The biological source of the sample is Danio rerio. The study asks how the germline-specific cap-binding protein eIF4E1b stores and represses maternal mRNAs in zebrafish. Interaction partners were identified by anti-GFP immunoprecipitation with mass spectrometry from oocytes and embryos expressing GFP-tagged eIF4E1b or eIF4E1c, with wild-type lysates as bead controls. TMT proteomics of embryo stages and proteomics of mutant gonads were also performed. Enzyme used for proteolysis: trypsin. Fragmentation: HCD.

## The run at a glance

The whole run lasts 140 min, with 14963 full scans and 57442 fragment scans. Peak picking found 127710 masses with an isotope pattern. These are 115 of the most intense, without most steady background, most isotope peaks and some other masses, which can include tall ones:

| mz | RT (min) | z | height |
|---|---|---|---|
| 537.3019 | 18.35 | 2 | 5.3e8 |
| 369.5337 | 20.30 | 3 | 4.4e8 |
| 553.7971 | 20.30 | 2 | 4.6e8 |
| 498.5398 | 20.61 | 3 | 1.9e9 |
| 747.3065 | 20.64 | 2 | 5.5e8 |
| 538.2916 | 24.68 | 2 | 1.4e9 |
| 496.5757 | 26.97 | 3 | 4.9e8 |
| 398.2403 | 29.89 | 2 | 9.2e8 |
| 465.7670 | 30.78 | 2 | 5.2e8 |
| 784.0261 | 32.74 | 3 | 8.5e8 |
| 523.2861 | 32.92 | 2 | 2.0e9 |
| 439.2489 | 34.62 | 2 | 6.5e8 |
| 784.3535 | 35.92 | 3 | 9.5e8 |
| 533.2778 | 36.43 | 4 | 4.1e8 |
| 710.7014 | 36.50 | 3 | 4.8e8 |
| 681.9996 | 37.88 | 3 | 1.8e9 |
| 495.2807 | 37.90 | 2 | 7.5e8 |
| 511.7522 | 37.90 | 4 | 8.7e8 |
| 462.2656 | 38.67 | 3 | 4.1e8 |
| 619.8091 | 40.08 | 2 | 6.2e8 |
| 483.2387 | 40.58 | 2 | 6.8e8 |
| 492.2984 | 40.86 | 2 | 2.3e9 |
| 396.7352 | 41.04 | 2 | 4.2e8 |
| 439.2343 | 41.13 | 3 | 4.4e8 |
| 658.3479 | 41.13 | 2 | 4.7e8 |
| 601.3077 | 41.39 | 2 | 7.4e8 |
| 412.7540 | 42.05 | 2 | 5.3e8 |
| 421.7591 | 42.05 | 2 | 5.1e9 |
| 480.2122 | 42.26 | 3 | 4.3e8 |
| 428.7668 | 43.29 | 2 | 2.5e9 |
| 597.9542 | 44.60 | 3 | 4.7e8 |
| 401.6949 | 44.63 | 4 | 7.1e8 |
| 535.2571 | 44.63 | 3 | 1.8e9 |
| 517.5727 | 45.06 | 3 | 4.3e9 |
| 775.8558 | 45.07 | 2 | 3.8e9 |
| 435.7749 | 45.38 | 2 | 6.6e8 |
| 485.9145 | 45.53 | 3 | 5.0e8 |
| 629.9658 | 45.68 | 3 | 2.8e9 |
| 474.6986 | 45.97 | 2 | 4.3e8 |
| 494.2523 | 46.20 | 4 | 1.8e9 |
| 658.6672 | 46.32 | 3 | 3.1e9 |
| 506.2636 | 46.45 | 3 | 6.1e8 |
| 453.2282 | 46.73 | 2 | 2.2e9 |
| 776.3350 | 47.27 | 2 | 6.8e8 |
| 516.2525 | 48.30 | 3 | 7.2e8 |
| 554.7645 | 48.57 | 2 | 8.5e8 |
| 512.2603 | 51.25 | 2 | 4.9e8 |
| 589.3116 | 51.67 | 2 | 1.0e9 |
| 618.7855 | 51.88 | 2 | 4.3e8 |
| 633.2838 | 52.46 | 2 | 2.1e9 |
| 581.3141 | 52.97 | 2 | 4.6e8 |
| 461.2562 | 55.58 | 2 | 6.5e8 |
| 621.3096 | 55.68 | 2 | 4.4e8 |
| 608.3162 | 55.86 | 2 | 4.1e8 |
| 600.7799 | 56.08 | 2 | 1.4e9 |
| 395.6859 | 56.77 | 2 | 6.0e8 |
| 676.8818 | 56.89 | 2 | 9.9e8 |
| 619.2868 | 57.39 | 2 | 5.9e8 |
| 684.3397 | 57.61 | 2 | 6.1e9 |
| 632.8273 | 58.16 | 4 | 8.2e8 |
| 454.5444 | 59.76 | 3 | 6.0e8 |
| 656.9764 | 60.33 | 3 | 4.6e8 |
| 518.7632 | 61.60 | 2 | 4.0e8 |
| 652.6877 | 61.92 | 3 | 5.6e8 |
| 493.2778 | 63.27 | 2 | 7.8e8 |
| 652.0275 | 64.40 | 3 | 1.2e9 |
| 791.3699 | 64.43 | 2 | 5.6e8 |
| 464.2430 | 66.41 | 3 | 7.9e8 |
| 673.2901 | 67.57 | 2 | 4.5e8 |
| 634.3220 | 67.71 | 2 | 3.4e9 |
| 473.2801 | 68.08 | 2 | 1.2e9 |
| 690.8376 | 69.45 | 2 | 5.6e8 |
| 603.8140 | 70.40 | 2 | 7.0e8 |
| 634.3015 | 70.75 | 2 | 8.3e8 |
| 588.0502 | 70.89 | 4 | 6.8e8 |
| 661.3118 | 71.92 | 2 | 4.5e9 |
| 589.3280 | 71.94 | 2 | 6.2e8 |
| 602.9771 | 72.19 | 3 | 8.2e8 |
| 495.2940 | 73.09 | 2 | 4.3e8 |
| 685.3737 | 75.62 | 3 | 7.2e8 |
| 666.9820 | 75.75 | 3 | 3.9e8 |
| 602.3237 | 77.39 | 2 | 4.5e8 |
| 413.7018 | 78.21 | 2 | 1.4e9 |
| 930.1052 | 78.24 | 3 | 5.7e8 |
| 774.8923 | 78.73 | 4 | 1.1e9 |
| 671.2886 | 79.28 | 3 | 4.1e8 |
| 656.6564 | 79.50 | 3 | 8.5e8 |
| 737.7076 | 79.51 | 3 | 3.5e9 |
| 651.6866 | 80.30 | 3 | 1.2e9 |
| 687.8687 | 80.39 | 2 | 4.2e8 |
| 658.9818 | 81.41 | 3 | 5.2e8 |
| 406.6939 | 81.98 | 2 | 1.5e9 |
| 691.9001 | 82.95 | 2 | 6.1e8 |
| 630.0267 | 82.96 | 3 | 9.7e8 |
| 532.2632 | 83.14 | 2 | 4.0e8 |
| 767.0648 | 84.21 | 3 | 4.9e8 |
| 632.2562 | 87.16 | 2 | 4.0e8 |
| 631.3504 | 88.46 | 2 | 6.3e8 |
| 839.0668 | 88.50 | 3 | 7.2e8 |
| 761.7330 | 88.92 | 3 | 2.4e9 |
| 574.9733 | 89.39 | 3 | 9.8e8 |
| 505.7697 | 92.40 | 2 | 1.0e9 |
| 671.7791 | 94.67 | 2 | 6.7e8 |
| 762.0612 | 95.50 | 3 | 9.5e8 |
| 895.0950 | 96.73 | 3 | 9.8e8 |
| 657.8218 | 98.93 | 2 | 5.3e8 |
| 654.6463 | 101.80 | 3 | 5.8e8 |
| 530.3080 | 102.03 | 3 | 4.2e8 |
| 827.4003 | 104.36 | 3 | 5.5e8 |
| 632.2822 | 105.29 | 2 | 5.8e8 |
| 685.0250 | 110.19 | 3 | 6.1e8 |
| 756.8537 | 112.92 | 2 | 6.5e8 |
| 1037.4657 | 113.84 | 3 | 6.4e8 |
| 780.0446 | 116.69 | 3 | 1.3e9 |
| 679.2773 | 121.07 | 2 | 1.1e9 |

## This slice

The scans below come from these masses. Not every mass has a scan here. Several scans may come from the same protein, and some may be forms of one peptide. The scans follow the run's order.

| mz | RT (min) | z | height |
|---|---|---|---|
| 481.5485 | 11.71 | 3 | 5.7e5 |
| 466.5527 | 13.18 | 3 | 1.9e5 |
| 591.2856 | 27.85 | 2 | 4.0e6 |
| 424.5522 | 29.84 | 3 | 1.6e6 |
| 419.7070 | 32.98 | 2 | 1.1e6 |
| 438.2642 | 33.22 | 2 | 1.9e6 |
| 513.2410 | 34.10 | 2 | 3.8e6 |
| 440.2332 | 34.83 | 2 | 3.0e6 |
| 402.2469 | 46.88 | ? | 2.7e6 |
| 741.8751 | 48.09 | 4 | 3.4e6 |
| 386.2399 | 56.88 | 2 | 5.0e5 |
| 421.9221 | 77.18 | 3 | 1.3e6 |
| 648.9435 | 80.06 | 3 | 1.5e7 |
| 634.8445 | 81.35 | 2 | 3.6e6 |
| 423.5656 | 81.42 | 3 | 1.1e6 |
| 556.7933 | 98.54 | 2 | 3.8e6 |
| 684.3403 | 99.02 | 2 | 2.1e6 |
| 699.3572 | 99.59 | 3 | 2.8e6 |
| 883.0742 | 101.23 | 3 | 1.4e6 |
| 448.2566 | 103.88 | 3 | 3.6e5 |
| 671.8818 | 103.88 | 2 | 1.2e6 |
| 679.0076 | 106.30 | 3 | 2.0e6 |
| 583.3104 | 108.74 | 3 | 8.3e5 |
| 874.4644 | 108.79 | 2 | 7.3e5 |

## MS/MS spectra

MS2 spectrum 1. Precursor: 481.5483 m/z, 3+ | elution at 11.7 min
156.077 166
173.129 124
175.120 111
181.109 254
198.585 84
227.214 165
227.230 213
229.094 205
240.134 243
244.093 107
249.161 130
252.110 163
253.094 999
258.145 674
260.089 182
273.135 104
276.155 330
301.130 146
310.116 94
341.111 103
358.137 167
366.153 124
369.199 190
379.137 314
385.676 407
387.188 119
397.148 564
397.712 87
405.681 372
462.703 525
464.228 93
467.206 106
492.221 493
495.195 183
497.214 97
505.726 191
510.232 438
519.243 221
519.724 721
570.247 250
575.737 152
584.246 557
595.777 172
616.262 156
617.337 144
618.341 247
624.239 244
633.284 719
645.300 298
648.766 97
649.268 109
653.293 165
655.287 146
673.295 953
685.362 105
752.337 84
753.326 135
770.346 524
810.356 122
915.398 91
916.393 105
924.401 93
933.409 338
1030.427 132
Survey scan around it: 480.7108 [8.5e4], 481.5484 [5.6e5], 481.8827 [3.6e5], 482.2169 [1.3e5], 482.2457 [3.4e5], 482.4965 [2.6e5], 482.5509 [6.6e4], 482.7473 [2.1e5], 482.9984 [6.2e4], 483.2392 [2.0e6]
Interpretation: HDGSIYHNNEEK (prob. 0.99)
Source protein: SPRY domain-containing protein 7 (spryd7b, Q7SX89)
Ions assigned:
- 229.09: internal-NN
- 244.09: internal-NE
- 252.11: internal-HN
- 253.09: b2
- 258.15: y2-H2O
- 260.09: internal-DGS
- 273.14: internal-YH-CO
- 276.16: y2
- 301.13: internal-YH
- 310.12: b3
- 358.14: internal-NNE
- 366.15: internal-HNN
- 379.14: b4-H2O
- 385.68: y6++
- 387.19: y3-H2O
- 397.15: b4
- 405.68: b7++
- 462.70: b8++
- 467.21: y7++
- 492.22: b5-H2O
- 495.20: internal-HNNE
- 510.23: b5
- 519.24: y4
- 519.72: b9++
- 575.74: b10-NH3++
- 584.25: b10++
- 595.78: y10++
- 616.26: y5-NH3
- 633.28: y5
- 645.30: a6
- 648.77: b11++
- 649.27: b11++ M+1
- 653.29: y11++
- 655.29: b6-H2O
- 673.30: b6
- 752.34: y6-H2O
- 770.35: y6
- 810.36: b7
- 915.40: y7-H2O
- 924.40: b8
- 933.41: y7

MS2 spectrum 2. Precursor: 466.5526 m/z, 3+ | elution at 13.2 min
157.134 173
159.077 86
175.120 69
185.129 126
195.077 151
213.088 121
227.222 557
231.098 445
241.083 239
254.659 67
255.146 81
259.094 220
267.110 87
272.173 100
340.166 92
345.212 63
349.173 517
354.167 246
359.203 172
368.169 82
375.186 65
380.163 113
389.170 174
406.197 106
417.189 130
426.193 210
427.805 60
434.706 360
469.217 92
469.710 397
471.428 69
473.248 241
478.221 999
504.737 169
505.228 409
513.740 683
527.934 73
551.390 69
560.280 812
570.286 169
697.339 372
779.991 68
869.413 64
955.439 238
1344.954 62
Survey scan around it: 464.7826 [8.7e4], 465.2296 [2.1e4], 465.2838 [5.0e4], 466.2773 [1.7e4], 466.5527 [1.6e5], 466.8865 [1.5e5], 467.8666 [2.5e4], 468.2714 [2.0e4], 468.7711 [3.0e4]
Interpretation: EELASGNHSNSPR (prob. 0.99)
Source protein: Myosin IXb (myo9b, E7FFP7)
Ions assigned:
- 157.13: internal-LA-CO
- 159.08: internal-AS
- 175.12: y1
- 185.13: internal-LA
- 231.10: a2
- 241.08: b2-H2O
- 255.15: y2-NH3
- 259.09: b2
- 272.17: y2
- 340.17: y6-H2O++
- 349.17: y6++
- 354.17: b3-H2O
- 359.20: y3
- 406.20: y7++
- 426.19: y8-NH3++
- 434.71: y8++
- 469.22: y9-H2O++
- 469.71: y9-NH3++
- 473.25: y4
- 478.22: y9++
- 504.74: y10-H2O++
- 505.23: y10-NH3++
- 513.74: y10++
- 560.28: y5
- 570.29: y11++
- 697.34: y6
- 955.44: y9

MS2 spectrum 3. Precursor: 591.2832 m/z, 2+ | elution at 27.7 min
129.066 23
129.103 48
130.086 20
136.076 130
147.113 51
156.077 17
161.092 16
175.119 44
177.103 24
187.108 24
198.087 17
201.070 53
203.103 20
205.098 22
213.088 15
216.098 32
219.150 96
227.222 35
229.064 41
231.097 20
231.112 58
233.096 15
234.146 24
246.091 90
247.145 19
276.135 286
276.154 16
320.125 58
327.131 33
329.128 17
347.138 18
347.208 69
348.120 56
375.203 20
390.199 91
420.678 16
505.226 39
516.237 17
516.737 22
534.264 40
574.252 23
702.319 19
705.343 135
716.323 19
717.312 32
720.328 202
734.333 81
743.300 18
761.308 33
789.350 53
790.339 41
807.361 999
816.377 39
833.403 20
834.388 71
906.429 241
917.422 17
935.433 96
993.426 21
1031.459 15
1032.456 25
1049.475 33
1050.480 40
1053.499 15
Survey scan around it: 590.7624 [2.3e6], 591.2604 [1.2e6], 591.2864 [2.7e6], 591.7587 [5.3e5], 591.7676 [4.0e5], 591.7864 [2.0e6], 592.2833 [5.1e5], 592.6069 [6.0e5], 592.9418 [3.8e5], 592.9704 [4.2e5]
Interpretation: AGFVSEGSNSAR (prob. 0.99)
Source protein: Uridylate-specific endoribonuclease (si:dkey-222f8.3, B3DK73)
Ions assigned:
- 129.07: b2
- 175.12: y1
- 177.10: internal-GF-CO
- 187.11: internal-VS
- 205.10: internal-GF
- 219.15: internal-FV-CO
- 247.15: internal-FV
- 276.14: b3
- 347.21: a4
- 375.20: b4
- 534.26: y5
- 702.32: y7-H2O
- 720.33: y7
- 789.35: y8-H2O
- 790.34: y8-NH3
- 807.36: y8
- 906.43: y9
- 1053.50: y10
Likely co-fragmented peptide: MNTELSDGGEK [z=2] - y1 147.11, b2 246.09, y2 276.15, b3 347.14, y4 390.20, y5 505.23, y7 705.34, y8 834.39, y9 935.43, y10 1049.48

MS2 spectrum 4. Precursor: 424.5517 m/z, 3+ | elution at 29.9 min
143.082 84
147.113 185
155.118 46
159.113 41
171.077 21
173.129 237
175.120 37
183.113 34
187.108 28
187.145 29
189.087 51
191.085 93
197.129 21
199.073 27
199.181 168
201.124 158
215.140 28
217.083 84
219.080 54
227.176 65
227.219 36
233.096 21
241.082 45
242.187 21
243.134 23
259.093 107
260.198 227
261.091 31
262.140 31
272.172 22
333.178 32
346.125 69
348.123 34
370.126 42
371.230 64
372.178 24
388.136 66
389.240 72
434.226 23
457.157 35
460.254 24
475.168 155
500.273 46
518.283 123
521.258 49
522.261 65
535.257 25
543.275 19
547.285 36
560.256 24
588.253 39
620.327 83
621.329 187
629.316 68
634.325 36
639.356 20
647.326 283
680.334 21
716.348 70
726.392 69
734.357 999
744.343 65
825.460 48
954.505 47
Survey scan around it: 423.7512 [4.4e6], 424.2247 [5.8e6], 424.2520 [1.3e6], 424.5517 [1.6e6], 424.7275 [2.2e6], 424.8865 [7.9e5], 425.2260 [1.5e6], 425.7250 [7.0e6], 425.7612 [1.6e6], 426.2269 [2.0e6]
Interpretation: VSMEVSHNLQK (prob. 0.80); or VSMEVSHNQLK (prob. 0.10); or LSTPPEEEEIK (prob. 0.05)
Source protein: Serpin H1 (serpinh1a, A8WFU6), if the peptide is right
Ions assigned, assuming the first:
- 147.11: y1
- 159.11: a2
- 187.11: b2
- 371.23: y3-NH3
- 543.28: y9++
- 639.36: y5
- 726.39: y6
- 825.46: y7
- 954.51: y8

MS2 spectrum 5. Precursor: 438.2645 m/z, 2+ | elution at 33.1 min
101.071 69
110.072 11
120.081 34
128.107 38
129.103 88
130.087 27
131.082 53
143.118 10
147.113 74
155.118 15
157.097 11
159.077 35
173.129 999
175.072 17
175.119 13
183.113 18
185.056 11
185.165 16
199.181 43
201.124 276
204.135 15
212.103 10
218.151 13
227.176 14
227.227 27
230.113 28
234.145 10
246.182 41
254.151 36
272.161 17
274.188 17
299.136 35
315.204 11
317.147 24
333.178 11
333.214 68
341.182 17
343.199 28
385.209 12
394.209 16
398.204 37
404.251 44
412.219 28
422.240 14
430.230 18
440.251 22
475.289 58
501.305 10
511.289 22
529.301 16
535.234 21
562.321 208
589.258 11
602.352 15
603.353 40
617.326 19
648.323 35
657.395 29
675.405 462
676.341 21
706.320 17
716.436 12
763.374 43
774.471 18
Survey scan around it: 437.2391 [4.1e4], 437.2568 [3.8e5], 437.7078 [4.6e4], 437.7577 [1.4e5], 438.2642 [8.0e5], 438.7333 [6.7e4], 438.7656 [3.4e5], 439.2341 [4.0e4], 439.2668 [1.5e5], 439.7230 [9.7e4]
Interpretation: TVLSAASVK (prob. 0.99)
Source protein: Serpin H1 (serpinh1a, A8WFU6)
Ions assigned:
- 129.10: y1-H2O
- 130.09: y1-NH3
- 131.08: internal-SA-CO
- 147.11: y1
- 159.08: internal-SA
- 173.13: a2
- 183.11: b2-H2O
- 201.12: b2
- 212.10: internal-SAA-H2O
- 230.11: internal-SAA
- 246.18: y2
- 254.15: internal-LSA-H2O
- 272.16: internal-LSA
- 315.20: y3-H2O
- 317.15: internal-SAAS
- 333.21: y3
- 343.20: internal-LSAA
- 404.25: y4
- 475.29: y5
- 562.32: y6
- 657.40: y7-H2O
- 675.41: y7
- 774.47: y8

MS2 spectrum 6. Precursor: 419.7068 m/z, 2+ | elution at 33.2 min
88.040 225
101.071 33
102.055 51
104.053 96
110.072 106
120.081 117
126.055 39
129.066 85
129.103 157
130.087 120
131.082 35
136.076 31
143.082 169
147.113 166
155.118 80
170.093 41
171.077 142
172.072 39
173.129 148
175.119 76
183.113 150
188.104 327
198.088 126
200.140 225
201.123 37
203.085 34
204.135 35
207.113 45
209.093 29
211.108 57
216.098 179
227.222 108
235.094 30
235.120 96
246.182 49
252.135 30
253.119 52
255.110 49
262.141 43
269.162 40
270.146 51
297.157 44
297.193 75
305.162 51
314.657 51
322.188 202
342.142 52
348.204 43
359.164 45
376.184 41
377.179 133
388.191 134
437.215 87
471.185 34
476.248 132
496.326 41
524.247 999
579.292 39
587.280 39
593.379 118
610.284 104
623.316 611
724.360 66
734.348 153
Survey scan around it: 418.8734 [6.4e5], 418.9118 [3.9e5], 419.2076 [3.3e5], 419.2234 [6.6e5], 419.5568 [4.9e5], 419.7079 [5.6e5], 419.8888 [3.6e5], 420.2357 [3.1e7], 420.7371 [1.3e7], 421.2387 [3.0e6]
Interpretation: NTVSDRF (prob. 0.99)
Source protein: Actin-related protein 2/3 complex subunit 5 (arpc5b, Q7ZWH4)
Ions assigned:
- 88.04: Imm-D
- 120.08: Imm-F
- 188.10: a2
- 198.09: b2-H2O
- 216.10: b2
- 297.16: b3-H2O
- 305.16: y2-NH3
- 322.19: y2
- 437.22: y3
- 524.25: y4
- 623.32: y5
- 724.36: y6

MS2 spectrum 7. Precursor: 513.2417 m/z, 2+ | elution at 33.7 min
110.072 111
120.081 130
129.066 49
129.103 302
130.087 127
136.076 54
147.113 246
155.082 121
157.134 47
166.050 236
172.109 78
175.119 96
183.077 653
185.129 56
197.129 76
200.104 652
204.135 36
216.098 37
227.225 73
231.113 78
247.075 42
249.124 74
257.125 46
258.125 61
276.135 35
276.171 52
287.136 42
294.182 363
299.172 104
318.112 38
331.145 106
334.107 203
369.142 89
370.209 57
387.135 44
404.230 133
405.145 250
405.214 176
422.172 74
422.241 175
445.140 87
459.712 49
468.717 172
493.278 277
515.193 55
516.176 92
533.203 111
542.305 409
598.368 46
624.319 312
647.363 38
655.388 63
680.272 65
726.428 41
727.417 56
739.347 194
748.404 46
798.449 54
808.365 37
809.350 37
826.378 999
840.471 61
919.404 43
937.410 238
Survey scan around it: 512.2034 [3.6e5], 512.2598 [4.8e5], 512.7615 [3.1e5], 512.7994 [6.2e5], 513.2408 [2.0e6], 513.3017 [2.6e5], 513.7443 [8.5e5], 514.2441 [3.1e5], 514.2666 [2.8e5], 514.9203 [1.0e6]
Interpretation: AQSDMAQFK (prob. 0.99)
Source protein: Uridylate-specific endoribonuclease (si:dkey-222f8.3, B3DK73)
Ions assigned:
- 120.08: Imm-F
- 129.10: y1-H2O
- 130.09: y1-NH3
- 147.11: y1
- 172.11: a2
- 183.08: b2-NH3
- 200.10: b2
- 216.10: internal-QS
- 247.08: internal-DM
- 276.14: internal-QF
- 276.17: y2-H2O
- 287.14: b3
- 294.18: y2
- 318.11: internal-DMA
- 331.15: internal-MAQ
- 334.11: internal-SDM
- 404.23: y3-H2O
- 405.15: internal-SDMA
- 405.21: y3-NH3
- 422.24: y3
- 468.72: y8-H2O++
- 493.28: y4
- 515.19: b5-H2O
- 516.18: b5-NH3
- 533.20: b5
- 624.32: y5
- 739.35: y6
- 808.37: y7-H2O
- 809.35: y7-NH3
- 826.38: y7
- 937.41: y8-NH3

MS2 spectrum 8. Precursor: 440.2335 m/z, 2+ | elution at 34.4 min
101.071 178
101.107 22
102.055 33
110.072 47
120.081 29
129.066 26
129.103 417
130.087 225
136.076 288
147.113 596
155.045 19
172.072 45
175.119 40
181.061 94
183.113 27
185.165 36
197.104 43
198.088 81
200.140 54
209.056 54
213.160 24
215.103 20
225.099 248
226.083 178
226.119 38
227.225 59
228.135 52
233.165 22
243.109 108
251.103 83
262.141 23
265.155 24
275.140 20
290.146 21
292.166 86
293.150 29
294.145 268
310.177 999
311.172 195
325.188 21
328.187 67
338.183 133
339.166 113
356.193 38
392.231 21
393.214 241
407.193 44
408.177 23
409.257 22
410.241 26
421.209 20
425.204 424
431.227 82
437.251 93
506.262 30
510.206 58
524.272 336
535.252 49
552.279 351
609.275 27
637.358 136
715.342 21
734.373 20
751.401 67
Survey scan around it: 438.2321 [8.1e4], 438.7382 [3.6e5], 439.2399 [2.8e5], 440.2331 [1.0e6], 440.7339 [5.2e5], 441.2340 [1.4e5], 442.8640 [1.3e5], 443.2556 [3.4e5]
Interpretation: QNIVDYK (prob. 0.99)
Source protein: Uridylate-specific endoribonuclease (si:dkey-222f8.3, B3DK73)
Ions assigned:
- 101.07: a1
- 101.11: Imm-K
- 129.10: y1-H2O
- 130.09: y1-NH3
- 136.08: Imm-Y
- 147.11: y1
- 185.17: internal-IV-CO
- 200.14: internal-NI-CO
- 213.16: internal-IV
- 215.10: internal-VD
- 225.10: b2-H2O
- 226.08: b2-NH3
- 228.14: internal-NI
- 243.11: b2
- 292.17: y2-H2O
- 293.15: y2-NH3
- 310.18: y2
- 328.19: internal-IVD
- 338.18: b3-H2O
- 339.17: b3-NH3
- 356.19: b3
- 407.19: y3-H2O
- 408.18: y3-NH3
- 425.20: y3
- 431.23: parent-H2O++
- 437.25: b4-H2O
- 506.26: y4-H2O
- 524.27: y4
- 552.28: b5-H2O
- 637.36: y5
- 715.34: b6-H2O
- 734.37: y6-NH3
- 751.40: y6

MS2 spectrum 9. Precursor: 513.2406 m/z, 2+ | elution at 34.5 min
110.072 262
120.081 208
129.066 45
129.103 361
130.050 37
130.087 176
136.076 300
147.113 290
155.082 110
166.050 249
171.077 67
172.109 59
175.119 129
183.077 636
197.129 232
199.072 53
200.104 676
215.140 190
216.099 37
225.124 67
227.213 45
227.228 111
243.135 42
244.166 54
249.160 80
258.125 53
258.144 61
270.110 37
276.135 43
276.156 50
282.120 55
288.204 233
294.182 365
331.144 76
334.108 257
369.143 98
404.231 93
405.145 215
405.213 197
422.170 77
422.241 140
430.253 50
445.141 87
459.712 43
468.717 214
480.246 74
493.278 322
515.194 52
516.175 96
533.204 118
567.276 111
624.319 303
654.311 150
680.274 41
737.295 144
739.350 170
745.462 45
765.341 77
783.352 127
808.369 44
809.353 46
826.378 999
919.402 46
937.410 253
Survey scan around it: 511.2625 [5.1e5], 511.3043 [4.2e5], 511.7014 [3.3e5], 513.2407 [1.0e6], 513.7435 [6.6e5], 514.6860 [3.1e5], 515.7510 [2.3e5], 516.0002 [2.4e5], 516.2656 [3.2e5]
Same precursor as scan 7. Recurring here: that scan's b5, y1, y2, y3, y4, y5, y6 and y7.
Interpretation: AQSDMAQFK (prob. 0.99)
Source protein: Uridylate-specific endoribonuclease (si:dkey-222f8.3, B3DK73)
Ions assigned:
- 120.08: Imm-F
- 129.10: y1-H2O
- 130.09: y1-NH3
- 147.11: y1
- 172.11: a2
- 183.08: b2-NH3
- 200.10: b2
- 216.10: internal-QS
- 270.11: b3-NH3
- 276.14: internal-QF
- 294.18: y2
- 331.14: internal-MAQ
- 334.11: internal-SDM
- 404.23: y3-H2O
- 405.15: internal-SDMA
- 405.21: y3-NH3
- 422.24: y3
- 468.72: y8-H2O++
- 493.28: y4
- 515.19: b5-H2O
- 516.18: b5-NH3
- 533.20: b5
- 624.32: y5
- 739.35: y6
- 808.37: y7-H2O
- 809.35: y7-NH3
- 826.38: y7
- 937.41: y8-NH3

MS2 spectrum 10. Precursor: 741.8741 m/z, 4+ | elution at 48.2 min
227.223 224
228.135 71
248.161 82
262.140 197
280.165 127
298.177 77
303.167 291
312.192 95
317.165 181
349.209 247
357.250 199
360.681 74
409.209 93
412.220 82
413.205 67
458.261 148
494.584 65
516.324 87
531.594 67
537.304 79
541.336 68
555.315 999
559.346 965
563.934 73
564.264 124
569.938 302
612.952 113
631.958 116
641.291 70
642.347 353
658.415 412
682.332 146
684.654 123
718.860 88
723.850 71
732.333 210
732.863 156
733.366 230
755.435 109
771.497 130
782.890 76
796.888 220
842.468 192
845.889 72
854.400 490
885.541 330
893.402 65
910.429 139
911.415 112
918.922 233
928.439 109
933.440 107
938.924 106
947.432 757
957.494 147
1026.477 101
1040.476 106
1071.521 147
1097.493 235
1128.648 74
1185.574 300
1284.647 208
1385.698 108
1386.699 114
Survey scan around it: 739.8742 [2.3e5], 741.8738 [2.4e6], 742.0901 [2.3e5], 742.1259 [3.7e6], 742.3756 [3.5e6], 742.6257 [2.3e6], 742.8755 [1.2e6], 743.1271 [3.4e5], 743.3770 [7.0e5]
Interpretation: no confident match

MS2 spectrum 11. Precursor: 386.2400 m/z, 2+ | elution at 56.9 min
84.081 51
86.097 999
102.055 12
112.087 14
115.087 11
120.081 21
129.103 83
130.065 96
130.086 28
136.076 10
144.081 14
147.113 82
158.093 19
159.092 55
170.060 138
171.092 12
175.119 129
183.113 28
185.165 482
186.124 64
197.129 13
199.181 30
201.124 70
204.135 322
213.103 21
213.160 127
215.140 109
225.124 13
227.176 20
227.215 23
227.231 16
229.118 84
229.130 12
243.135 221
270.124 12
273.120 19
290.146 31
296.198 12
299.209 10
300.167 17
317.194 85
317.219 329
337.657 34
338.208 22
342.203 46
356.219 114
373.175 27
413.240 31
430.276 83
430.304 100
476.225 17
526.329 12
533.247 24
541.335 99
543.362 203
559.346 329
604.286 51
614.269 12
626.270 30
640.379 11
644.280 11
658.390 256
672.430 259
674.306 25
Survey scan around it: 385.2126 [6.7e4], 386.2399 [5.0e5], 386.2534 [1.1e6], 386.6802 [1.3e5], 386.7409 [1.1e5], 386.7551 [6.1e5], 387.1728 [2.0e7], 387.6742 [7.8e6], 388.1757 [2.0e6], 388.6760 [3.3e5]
Interpretation: IDLLAAR (prob. 0.45); or LDLIAAR (prob. 0.45)
Source protein: Nesprin-1 isoform X1 (syne1a, A0A8M9PC75)
Ions assigned, assuming the first:
- 86.10: Imm-L/I
- 112.09: Imm-R-NH3
- 158.09: y1-NH3
- 175.12: y1
- 201.12: a2
- 229.12: b2
- 229.13: y2-NH3
- 300.17: y3-NH3
- 317.19: y3
- 342.20: b3
- 413.24: internal-DLLA
- 430.28: y4
- 526.33: b5
- 543.36: y5
- 640.38: y6-H2O
- 658.39: y6

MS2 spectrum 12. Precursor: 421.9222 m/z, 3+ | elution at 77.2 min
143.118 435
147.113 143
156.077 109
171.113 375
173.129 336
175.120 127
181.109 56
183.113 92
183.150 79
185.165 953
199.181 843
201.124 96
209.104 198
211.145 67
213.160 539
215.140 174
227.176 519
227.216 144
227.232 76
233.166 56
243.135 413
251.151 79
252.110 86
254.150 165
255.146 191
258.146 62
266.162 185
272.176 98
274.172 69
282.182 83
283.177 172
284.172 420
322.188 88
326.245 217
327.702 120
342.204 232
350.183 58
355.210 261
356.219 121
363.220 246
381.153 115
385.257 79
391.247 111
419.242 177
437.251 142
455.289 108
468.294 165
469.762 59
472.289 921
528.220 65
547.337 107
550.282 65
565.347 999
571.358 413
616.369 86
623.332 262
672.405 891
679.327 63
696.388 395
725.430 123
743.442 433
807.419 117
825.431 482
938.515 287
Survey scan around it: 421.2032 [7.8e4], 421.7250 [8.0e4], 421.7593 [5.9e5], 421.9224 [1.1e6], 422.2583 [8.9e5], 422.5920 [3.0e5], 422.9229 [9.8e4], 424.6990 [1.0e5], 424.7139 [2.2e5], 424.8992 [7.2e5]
Interpretation: LLVLEMPLAHK (prob. 0.99)
Source protein: Serpin H1 (serpinh1a, A8WFU6)
Ions assigned:
- 147.11: y1
- 199.18: a2
- 227.18: b2
- 266.16: y2-H2O
- 282.18: internal-PLA
- 283.18: y5++
- 284.17: y2
- 322.19: internal-LAH
- 326.25: b3
- 342.20: internal-VLE
- 355.21: y3
- 419.24: internal-PLAH
- 455.29: internal-LVLE
- 468.29: y4
- 469.76: y8++
- 565.35: y5
- 696.39: y6
- 807.42: y7-H2O
- 825.43: y7
- 938.52: y8

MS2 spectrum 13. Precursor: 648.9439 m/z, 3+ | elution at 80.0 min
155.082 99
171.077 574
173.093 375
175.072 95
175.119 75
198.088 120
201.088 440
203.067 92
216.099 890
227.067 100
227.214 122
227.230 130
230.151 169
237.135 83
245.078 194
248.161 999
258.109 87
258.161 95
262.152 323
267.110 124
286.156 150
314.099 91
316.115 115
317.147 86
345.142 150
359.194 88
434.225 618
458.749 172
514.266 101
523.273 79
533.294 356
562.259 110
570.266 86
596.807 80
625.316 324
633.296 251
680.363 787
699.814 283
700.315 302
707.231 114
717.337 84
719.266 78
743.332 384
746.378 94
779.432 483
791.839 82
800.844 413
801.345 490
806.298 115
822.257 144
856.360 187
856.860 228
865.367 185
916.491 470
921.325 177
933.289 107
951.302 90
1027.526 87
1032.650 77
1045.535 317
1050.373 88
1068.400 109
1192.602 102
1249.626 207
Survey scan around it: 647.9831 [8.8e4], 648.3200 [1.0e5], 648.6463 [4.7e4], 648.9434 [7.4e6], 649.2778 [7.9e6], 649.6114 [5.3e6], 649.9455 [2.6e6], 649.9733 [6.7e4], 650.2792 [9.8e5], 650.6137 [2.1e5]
Interpretation: SGAEDSC[+45.9877]GFEHVFVGETK (prob. 0.90)
Source protein: Uridylate-specific endoribonuclease (si:dkey-222f8.3, B3DK73)
Ions assigned:
- 173.09: internal-AE-CO
- 175.07: internal-DS-CO
- 198.09: b3-H2O
- 201.09: internal-AE
- 203.07: internal-DS
- 216.10: b3
- 227.07: internal-ED-H2O
- 230.15: y2-H2O
- 237.14: internal-HV
- 245.08: internal-ED
- 248.16: y2
- 258.11: internal-GAE
- 267.11: internal-EH
- 316.12: internal-AED
- 317.15: a4
- 345.14: b4
- 359.19: y3-H2O
- 434.23: y4
- 458.75: y8++
- 514.27: y9-H2O++
- 523.27: y9++
- 533.29: y5
- 596.81: y10++
- 625.32: y11++
- 680.36: y6
- 699.81: y12++
- 700.32: y12++ M+1
- 743.33: y13++
- 779.43: y7
- 791.84: y14-H2O++
- 800.84: y14++
- 801.35: y14++ M+1
- 856.36: y15-H2O++
- 856.86: y15-NH3++
- 865.37: y15++
- 916.49: y8
- 1027.53: y9-H2O
- 1045.54: y9
- 1192.60: y10
- 1249.63: y11

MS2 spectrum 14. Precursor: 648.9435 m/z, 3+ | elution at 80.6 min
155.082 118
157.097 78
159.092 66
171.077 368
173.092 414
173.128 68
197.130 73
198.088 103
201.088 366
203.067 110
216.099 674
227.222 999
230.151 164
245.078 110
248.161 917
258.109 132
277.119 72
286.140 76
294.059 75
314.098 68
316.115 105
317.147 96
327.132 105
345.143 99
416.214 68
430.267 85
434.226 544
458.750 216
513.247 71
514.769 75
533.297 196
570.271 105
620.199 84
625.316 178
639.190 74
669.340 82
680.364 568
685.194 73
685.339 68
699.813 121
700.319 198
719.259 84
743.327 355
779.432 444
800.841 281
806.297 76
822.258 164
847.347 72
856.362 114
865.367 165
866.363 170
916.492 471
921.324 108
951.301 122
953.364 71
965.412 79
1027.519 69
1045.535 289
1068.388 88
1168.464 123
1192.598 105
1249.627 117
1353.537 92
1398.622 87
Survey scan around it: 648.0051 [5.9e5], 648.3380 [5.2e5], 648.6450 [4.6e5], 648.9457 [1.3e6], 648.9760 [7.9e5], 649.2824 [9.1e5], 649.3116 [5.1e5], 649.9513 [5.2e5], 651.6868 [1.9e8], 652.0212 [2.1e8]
Same precursor as scan 13. Recurring here: that scan's y9, y10, y11, y11++, y12++, y13++, y14++ and y15++.
Interpretation: SGAEDSC[+45.9877]GFEHVFVGETK (prob. 0.90)
Source protein: Uridylate-specific endoribonuclease (si:dkey-222f8.3, B3DK73)
Ions assigned:
- 157.10: internal-VG
- 173.09: internal-AE-CO
- 198.09: b3-H2O
- 201.09: internal-AE
- 203.07: internal-DS
- 216.10: b3
- 230.15: y2-H2O
- 245.08: internal-ED
- 248.16: y2
- 258.11: internal-GAE
- 277.12: internal-FE
- 286.14: internal-VGE
- 294.06: internal-SC[+45.9877]G
- 316.12: internal-AED
- 317.15: a4
- 327.13: b4-H2O
- 345.14: b4
- 416.21: y4-H2O
- 434.23: y4
- 458.75: y8++
- 513.25: internal-FEHV
- 533.30: y5
- 625.32: y11++
- 680.36: y6
- 699.81: y12++
- 700.32: y12++ M+1
- 743.33: y13++
- 779.43: y7
- 800.84: y14++
- 856.36: y15-H2O++
- 865.37: y15++
- 916.49: y8
- 1027.52: y9-H2O
- 1045.54: y9
- 1192.60: y10
- 1249.63: y11
- 1398.62: y12

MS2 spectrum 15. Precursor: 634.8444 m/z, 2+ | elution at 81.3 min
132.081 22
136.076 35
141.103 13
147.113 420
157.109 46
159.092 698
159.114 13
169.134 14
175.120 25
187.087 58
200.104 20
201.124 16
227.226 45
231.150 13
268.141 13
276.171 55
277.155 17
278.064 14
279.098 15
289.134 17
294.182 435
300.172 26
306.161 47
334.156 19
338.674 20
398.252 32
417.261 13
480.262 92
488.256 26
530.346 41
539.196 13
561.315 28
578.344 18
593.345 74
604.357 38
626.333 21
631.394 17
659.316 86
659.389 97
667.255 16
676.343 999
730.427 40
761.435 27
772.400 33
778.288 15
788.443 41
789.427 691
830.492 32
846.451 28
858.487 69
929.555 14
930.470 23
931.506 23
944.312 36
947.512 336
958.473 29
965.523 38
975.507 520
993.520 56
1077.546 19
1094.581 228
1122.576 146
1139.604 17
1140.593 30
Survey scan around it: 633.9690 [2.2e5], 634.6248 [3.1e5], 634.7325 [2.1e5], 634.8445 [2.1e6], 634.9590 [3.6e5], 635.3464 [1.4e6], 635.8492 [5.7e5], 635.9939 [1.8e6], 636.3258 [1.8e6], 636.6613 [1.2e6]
Interpretation: RQLYDIWFK (prob. 0.99)
Source protein: Uridylate-specific endoribonuclease (si:dkey-222f8.3, B3DK73)
Ions assigned:
- 136.08: Imm-Y
- 147.11: y1
- 159.09: Imm-W
- 268.14: b2-NH3
- 276.17: y2-H2O
- 277.16: y2-NH3
- 279.10: internal-YD
- 294.18: y2
- 300.17: internal-IW
- 306.16: internal-WF-CO
- 334.16: internal-WF
- 338.67: b5++
- 398.25: b3
- 480.26: y3
- 488.26: b7++
- 561.32: b4
- 593.35: y4
- 626.33: parent-NH3++
- 659.32: b5-NH3
- 676.34: b5
- 761.44: a6
- 772.40: b6-NH3
- 789.43: b6
- 947.51: a7
- 958.47: b7-NH3
- 975.51: b7
- 1094.58: a8
- 1122.58: b8

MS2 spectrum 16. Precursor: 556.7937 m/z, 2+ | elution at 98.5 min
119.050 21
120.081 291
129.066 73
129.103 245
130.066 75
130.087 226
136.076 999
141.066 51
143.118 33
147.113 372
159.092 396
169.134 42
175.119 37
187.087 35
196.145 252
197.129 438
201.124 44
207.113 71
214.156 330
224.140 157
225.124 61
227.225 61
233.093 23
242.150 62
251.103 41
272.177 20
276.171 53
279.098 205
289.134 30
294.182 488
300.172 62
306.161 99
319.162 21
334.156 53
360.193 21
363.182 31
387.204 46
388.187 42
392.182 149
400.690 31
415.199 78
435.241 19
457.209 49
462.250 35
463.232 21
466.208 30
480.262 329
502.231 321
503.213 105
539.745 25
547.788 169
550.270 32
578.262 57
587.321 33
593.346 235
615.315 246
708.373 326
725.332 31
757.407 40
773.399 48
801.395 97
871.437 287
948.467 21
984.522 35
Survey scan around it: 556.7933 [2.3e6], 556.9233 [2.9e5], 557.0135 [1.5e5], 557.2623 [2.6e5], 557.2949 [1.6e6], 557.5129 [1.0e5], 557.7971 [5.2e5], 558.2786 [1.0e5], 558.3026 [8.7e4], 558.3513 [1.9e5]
Compared with scan 15, this peptide measures about 156.10 Da lighter. Recurring here: scan 15's y1, y2, y3 and y4. Moved by the same mass: that scan's b3 to 242.15 (b2 here).
Interpretation: QLYDIWFK (prob. 0.99)
Source protein: Uridylate-specific endoribonuclease (si:dkey-222f8.3, B3DK73)
Ions assigned:
- 120.08: Imm-F
- 129.10: y1-H2O
- 130.09: y1-NH3
- 136.08: Imm-Y
- 147.11: y1
- 159.09: Imm-W
- 214.16: a2
- 224.14: b2-H2O
- 225.12: b2-NH3
- 242.15: b2
- 251.10: internal-YD-CO
- 272.18: internal-IW-CO
- 276.17: y2-H2O
- 279.10: internal-YD
- 294.18: y2
- 300.17: internal-IW
- 306.16: internal-WF-CO
- 334.16: internal-WF
- 387.20: b3-H2O
- 388.19: b3-NH3
- 392.18: internal-LYD
- 415.20: internal-DIW
- 462.25: y3-H2O
- 463.23: y3-NH3
- 480.26: y3
- 502.23: b4-H2O
- 503.21: b4-NH3
- 547.79: parent-H2O++
- 578.26: internal-YDIW
- 593.35: y4
- 615.32: b5-H2O
- 708.37: y5
- 801.40: b6-H2O
- 871.44: y6
- 948.47: b7-H2O
- 984.52: y7

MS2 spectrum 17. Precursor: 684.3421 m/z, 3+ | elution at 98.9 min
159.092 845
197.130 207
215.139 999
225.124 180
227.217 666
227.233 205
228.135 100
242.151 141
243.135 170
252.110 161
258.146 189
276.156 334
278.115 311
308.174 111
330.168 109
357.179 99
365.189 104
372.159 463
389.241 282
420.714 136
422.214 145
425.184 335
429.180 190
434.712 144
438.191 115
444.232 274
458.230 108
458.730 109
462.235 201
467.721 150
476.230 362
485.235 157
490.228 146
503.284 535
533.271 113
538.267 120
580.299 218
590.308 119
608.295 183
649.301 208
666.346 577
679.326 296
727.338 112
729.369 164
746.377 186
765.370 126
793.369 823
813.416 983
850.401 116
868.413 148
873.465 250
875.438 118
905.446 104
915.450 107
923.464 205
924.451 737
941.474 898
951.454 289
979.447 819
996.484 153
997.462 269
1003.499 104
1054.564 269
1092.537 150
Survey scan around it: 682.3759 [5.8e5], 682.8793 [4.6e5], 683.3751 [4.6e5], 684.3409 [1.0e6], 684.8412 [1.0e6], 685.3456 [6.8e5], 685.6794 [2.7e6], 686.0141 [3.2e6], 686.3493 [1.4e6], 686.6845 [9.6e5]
Interpretation: EIM[Oxidation]GLHNWIQFYNLEK (prob. 0.99)
Source protein: Uridylate-specific endoribonuclease (si:dkey-222f8.3, B3DK73)
Ions assigned:
- 159.09: Imm-W
- 215.14: a2
- 225.12: b2-H2O
- 228.14: internal-NL
- 242.15: internal-IQ
- 243.14: b2
- 252.11: internal-HN
- 258.15: y2-H2O
- 276.16: y2
- 278.12: internal-YN
- 308.17: internal-GLH
- 357.18: internal-NLE
- 372.16: b3-H2O
- 389.24: y3
- 422.21: internal-GLHN
- 425.18: internal-FYN
- 429.18: b4-H2O
- 438.19: internal-HNW
- 462.24: y7-H2O++
- 490.23: b8-H2O++
- 503.28: y4
- 538.27: internal-FYNL
- 666.35: y5
- 679.33: b6-H2O
- 746.38: y11++
- 793.37: b7-H2O
- 813.42: y6
- 923.46: y7-H2O
- 924.45: y7-NH3
- 941.47: y7
- 979.45: b8-H2O
- 997.46: b8
- 1054.56: y8
- 1092.54: b9-H2O

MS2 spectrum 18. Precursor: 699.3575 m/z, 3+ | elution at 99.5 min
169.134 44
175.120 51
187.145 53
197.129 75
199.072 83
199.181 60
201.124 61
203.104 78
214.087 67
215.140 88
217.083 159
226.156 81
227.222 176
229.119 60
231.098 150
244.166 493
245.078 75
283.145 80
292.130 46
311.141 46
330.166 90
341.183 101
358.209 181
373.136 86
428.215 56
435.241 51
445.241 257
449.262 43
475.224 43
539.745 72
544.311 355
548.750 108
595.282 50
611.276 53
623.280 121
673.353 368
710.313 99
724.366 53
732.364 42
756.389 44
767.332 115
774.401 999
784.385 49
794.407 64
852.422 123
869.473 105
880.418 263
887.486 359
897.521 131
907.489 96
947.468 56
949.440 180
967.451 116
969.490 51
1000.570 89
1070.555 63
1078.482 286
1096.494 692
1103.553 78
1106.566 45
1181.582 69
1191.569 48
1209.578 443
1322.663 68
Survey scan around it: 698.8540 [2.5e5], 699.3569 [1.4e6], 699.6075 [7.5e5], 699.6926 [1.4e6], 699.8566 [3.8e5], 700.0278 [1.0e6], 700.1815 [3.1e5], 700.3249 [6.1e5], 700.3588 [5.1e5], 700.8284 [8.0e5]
Interpretation: DEQLHSGLSELLTEVSNPK (prob. 0.99)
Source protein: Serpin H1 (serpinh1a, A8WFU6)
Ions assigned:
- 187.15: internal-LT-CO
- 197.13: internal-LT-H2O
- 201.12: internal-LS
- 203.10: internal-TE-CO
- 215.14: internal-LT
- 217.08: a2
- 226.16: y2-H2O
- 229.12: internal-EV
- 231.10: internal-TE
- 244.17: y2
- 245.08: b2
- 330.17: internal-LSE
- 341.18: y3-NH3
- 358.21: y3
- 373.14: b3
- 428.22: y4-NH3
- 435.24: y8-H2O++
- 445.24: y4
- 475.22: b9-H2O++
- 539.75: b10-H2O++
- 544.31: y5
- 548.75: b10++
- 595.28: a5
- 623.28: b5
- 673.35: y6
- 710.31: b6
- 756.39: y7-H2O
- 767.33: b7
- 774.40: y7
- 852.42: a8
- 869.47: y8-H2O
- 880.42: b8
- 887.49: y8
- 949.44: b9-H2O
- 967.45: b9
- 1000.57: y9
- 1078.48: b10-H2O
- 1096.49: b10
- 1181.58: a11
- 1191.57: b11-H2O
- 1209.58: b11
- 1322.66: b12

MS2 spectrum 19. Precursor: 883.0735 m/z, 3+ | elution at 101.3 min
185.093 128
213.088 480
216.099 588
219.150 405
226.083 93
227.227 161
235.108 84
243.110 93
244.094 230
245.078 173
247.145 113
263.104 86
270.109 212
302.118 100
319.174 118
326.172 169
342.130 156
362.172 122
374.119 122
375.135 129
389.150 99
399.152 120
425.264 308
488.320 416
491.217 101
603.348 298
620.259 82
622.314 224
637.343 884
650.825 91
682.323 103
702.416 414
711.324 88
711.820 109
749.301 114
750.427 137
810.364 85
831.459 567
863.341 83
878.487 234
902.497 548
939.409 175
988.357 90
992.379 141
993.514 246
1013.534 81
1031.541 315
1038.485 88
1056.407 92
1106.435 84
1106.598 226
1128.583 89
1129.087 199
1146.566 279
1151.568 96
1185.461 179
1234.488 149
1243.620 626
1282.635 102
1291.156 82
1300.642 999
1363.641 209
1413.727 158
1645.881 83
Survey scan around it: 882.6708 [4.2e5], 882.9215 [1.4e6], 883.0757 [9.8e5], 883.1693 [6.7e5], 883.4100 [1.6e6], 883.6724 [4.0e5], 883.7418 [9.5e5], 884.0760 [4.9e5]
Interpretation: FVDEEEGGENQLGPDEAEVDSLIR (prob. 0.99)
Source protein: Actin-related protein 2/3 complex subunit 5 (arpc5b, Q7ZWH4)
Ions assigned:
- 185.09: internal-PD-CO
- 213.09: internal-PD
- 219.15: a2
- 226.08: internal-EN-H2O
- 243.11: internal-NQ
- 244.09: internal-EN
- 245.08: internal-DE
- 247.15: b2
- 270.11: internal-GPD
- 342.13: internal-PDE
- 362.17: b3
- 374.12: internal-DEE
- 399.15: internal-GPDE
- 488.32: y4
- 491.22: b4
- 603.35: y5
- 620.26: b5
- 622.31: y11++
- 650.83: y12++
- 702.42: y6
- 749.30: b6
- 831.46: y7
- 863.34: b8
- 902.50: y8
- 992.38: b9
- 1013.53: y9-H2O
- 1031.54: y9
- 1106.44: b10
- 1146.57: y10
- 1234.49: b11
- 1243.62: y11
- 1282.64: y12-H2O
- 1300.64: y12
- 1413.73: y13
Likely co-fragmented peptide: SQMQDFFPGM[Oxidation]SPATGFHGGPQTVLDQIPDLHR [z=4] - b2 216.10, y3 425.26, y5 637.34, y6 750.43, y7 878.49, y8 993.51, y9 1106.60

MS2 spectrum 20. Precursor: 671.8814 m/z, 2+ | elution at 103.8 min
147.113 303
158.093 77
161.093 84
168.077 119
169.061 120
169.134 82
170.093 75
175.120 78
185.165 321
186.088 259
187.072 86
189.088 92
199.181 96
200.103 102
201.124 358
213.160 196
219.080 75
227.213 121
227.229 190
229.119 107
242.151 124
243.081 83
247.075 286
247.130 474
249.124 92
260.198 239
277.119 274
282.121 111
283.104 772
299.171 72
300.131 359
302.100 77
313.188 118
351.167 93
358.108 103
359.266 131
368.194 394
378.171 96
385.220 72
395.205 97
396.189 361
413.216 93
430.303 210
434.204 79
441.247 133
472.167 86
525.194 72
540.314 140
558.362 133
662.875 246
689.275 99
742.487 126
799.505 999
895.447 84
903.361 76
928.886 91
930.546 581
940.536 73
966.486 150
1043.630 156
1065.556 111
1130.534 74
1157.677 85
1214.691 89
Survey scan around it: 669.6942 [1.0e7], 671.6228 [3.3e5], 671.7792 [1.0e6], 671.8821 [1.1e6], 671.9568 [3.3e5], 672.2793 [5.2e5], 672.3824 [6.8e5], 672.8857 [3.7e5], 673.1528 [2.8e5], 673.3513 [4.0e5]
Interpretation: QGNLMGALQAVLK (prob. 0.99)
Source protein: Actin-related protein 2/3 complex subunit 5 (arpc5b, Q7ZWH4)
Ions assigned:
- 147.11: y1
- 158.09: a2
- 168.08: b2-H2O
- 169.06: b2-NH3
- 185.17: internal-VL-CO
- 186.09: b2
- 200.10: internal-QA
- 213.16: internal-VL
- 242.15: internal-LQ
- 260.20: y2
- 282.12: b3-H2O
- 283.10: b3-NH3
- 299.17: internal-QAV
- 300.13: b3
- 313.19: internal-ALQ
- 359.27: y3
- 385.22: a4
- 395.21: b4-H2O
- 396.19: b4-NH3
- 413.22: b4
- 430.30: y4
- 558.36: y5
- 662.88: parent-H2O++
- 742.49: y7
- 799.51: y8
- 895.45: b9-H2O
- 930.55: y9
- 966.49: b10-H2O
- 1043.63: y10
- 1065.56: b11-H2O
- 1157.68: y11
- 1214.69: y12

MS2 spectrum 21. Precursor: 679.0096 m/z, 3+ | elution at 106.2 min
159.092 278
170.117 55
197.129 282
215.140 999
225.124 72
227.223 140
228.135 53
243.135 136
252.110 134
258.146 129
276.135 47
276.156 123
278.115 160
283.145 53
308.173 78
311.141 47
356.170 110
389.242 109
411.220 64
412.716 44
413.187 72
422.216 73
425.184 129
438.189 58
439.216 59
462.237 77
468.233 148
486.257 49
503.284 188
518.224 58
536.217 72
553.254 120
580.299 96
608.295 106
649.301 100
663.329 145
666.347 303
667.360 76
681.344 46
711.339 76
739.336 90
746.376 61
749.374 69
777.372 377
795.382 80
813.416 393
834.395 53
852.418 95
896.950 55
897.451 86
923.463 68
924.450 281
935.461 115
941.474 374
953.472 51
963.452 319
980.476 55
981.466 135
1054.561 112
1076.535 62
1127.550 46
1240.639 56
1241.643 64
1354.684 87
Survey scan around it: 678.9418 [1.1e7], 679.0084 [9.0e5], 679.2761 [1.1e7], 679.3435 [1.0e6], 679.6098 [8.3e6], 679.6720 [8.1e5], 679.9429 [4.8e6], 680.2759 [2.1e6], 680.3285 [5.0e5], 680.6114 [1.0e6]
Relative to scan 17, this peptide measures about 16.00 Da lighter. The peaks in common include that scan's y2, y3, y4, y5, y6, y7, y8 and y11++. Moved by the same mass: that scan's b8 to 981.47.
Interpretation: EIMGLHNWIQFYNLEK (prob. 0.99)
Source protein: Uridylate-specific endoribonuclease (si:dkey-222f8.3, B3DK73)
Ions assigned:
- 159.09: Imm-W
- 215.14: a2
- 225.12: b2-H2O
- 228.14: internal-NL
- 243.14: b2
- 252.11: internal-HN
- 258.15: y2-H2O
- 276.14: internal-QF
- 276.16: y2
- 278.12: internal-YN
- 283.15: internal-FY-CO
- 308.17: internal-GLH
- 311.14: internal-FY
- 389.24: y3
- 413.19: b4-H2O
- 422.22: internal-GLHN
- 425.18: internal-FYN
- 438.19: internal-HNW
- 439.22: internal-MGLH
- 462.24: y7-H2O++
- 486.26: y4-NH3
- 503.28: y4
- 663.33: b6-H2O
- 666.35: y5
- 681.34: b6
- 746.38: y11++
- 777.37: b7-H2O
- 795.38: b7
- 813.42: y6
- 896.95: y14++
- 897.45: y14++ M+1
- 923.46: y7-H2O
- 924.45: y7-NH3
- 941.47: y7
- 953.47: a8
- 963.45: b8-H2O
- 981.47: b8
- 1054.56: y8
- 1076.54: b9-H2O
- 1240.64: y9
- 1241.64: y9 M+1
- 1354.68: y10

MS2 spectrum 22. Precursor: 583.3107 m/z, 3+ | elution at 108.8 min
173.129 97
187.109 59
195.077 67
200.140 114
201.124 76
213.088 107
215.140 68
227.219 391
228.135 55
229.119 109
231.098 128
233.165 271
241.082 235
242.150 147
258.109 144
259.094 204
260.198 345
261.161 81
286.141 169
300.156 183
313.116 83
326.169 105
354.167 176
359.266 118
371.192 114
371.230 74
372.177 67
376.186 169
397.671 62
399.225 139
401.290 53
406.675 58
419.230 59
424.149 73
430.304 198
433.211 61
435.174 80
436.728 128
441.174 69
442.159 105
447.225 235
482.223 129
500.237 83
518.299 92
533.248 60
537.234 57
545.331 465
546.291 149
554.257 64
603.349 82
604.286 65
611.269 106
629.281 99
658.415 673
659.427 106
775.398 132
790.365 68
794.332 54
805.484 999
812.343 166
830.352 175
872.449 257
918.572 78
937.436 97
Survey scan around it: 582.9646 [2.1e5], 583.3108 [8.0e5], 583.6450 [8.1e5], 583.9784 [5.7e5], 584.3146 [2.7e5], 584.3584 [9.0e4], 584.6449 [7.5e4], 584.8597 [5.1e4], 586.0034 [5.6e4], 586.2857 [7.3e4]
Interpretation: EELQENSLFLDAVLK (prob. 0.99)
Source protein: Uridylate-specific endoribonuclease (si:dkey-222f8.3, B3DK73)
Ions assigned:
- 173.13: internal-SL-CO
- 201.12: internal-SL
- 229.12: internal-LD
- 231.10: a2
- 233.17: internal-LF-CO
- 241.08: b2-H2O
- 242.15: internal-LQ
- 258.11: internal-QE
- 259.09: b2
- 260.20: y2
- 261.16: internal-LF
- 286.14: internal-DAV
- 300.16: internal-LDA
- 354.17: b3-H2O
- 359.27: y3
- 371.19: internal-ELQ
- 372.18: b3
- 376.19: internal-FLD
- 399.23: internal-LDAV
- 430.30: y4
- 447.23: internal-FLDA
- 482.22: b4-H2O
- 500.24: b4
- 545.33: y5
- 611.27: b5-H2O
- 629.28: b5
- 658.42: y6
- 805.48: y7
- 812.34: b7-H2O
- 830.35: b7
- 918.57: y8

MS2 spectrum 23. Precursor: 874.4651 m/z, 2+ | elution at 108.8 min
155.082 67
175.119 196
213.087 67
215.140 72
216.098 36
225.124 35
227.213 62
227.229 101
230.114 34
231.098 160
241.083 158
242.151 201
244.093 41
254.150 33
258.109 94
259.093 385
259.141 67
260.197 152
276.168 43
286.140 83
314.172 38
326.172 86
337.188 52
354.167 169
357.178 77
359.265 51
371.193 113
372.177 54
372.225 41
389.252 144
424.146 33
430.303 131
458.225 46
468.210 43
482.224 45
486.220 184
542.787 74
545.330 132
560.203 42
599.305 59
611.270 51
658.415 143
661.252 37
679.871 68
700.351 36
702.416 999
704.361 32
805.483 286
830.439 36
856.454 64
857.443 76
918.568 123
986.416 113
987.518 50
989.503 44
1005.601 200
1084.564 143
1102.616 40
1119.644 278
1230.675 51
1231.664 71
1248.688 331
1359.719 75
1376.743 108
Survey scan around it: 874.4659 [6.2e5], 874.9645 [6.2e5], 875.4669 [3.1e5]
Same neutral mass as scan 22, at another charge and at about the same time. Recurring here: scan 22's b3, y2, y3, y4, y5, y6, y7 and y8.
Interpretation: EELQENSLFLDAVLK (prob. 0.99)
Source protein: Uridylate-specific endoribonuclease (si:dkey-222f8.3, B3DK73)
Ions assigned:
- 216.10: internal-EN-CO
- 230.11: internal-QE-CO
- 231.10: a2
- 241.08: b2-H2O
- 242.15: internal-LQ
- 244.09: internal-EN
- 258.11: internal-QE
- 259.09: b2
- 260.20: y2
- 286.14: internal-DAV
- 354.17: b3-H2O
- 359.27: y3
- 371.19: internal-ELQ
- 372.18: b3
- 430.30: y4
- 482.22: b4-H2O
- 545.33: y5
- 611.27: b5-H2O
- 658.42: y6
- 679.87: y12-H2O++
- 805.48: y7
- 918.57: y8
- 1005.60: y9
- 1102.62: y10-NH3
- 1119.64: y10
- 1230.68: y11-H2O
- 1231.66: y11-NH3
- 1248.69: y11
- 1359.72: y12-NH3
- 1376.74: y12

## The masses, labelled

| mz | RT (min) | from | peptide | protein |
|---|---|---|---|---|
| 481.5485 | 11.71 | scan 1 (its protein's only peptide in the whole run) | HDGSIYHNNEEK | spryd7b (rests on one peptide) |
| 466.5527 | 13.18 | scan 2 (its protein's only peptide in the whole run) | EELASGNHSNSPR | myo9b (rests on one peptide) |
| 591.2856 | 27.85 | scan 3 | AGFVSEGSNSAR | si:dkey-222f8.3 |
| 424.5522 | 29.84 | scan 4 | VSMEVSHNLQK (uncertain) | serpinh1a, if the peptide is right |
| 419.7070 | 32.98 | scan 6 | NTVSDRF | arpc5b |
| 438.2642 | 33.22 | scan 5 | TVLSAASVK | serpinh1a |
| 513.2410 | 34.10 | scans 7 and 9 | AQSDMAQFK | si:dkey-222f8.3 |
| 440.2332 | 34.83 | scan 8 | QNIVDYK | si:dkey-222f8.3 |
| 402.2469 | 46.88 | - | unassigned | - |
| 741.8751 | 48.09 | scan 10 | unassigned | - |
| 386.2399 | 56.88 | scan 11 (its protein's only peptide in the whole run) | IDLLAAR (I or L uncertain) | syne1a (rests on one peptide) |
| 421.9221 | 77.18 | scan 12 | LLVLEMPLAHK | serpinh1a |
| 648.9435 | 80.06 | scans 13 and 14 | SGAEDSC[+45.9877]GFEHVFVGETK | si:dkey-222f8.3 |
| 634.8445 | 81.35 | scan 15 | RQLYDIWFK | si:dkey-222f8.3 |
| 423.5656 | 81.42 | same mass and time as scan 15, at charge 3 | RQLYDIWFK | si:dkey-222f8.3 |
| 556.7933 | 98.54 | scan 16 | QLYDIWFK | si:dkey-222f8.3 |
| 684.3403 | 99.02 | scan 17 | EIM[Oxidation]GLHNWIQFYNLEK | si:dkey-222f8.3 |
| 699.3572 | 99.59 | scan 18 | DEQLHSGLSELLTEVSNPK | serpinh1a |
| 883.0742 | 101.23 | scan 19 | FVDEEEGGENQLGPDEAEVDSLIR | arpc5b |
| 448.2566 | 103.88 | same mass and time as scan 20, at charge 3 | QGNLMGALQAVLK | arpc5b |
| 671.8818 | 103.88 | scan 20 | QGNLMGALQAVLK | arpc5b |
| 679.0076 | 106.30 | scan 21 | EIMGLHNWIQFYNLEK | si:dkey-222f8.3 |
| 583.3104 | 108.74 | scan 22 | EELQENSLFLDAVLK | si:dkey-222f8.3 |
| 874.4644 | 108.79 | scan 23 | EELQENSLFLDAVLK | si:dkey-222f8.3 |

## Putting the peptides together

- Scans 3, 7, 8, 9, 13, 14, 15, 16, 17, 21, 22 and 23: 8 peptides of Uridylate-specific endoribonuclease (si:dkey-222f8.3, B3DK73). These scans cover residues 40-51, 96-110, 127-144, 151-168 and 172-194 of its 290 residues.
- Scans 5, 12 and 18: 3 peptides of Serpin H1 (serpinh1a, A8WFU6). These scans cover residues 80-107 and 238-248 of its 403 residues. Scan 4 may belong here too.
- Scans 6, 19 and 20: 3 peptides of Actin-related protein 2/3 complex subunit 5 (arpc5b, Q7ZWH4). These scans cover residues 4-10 and 23-59 of its 150 residues.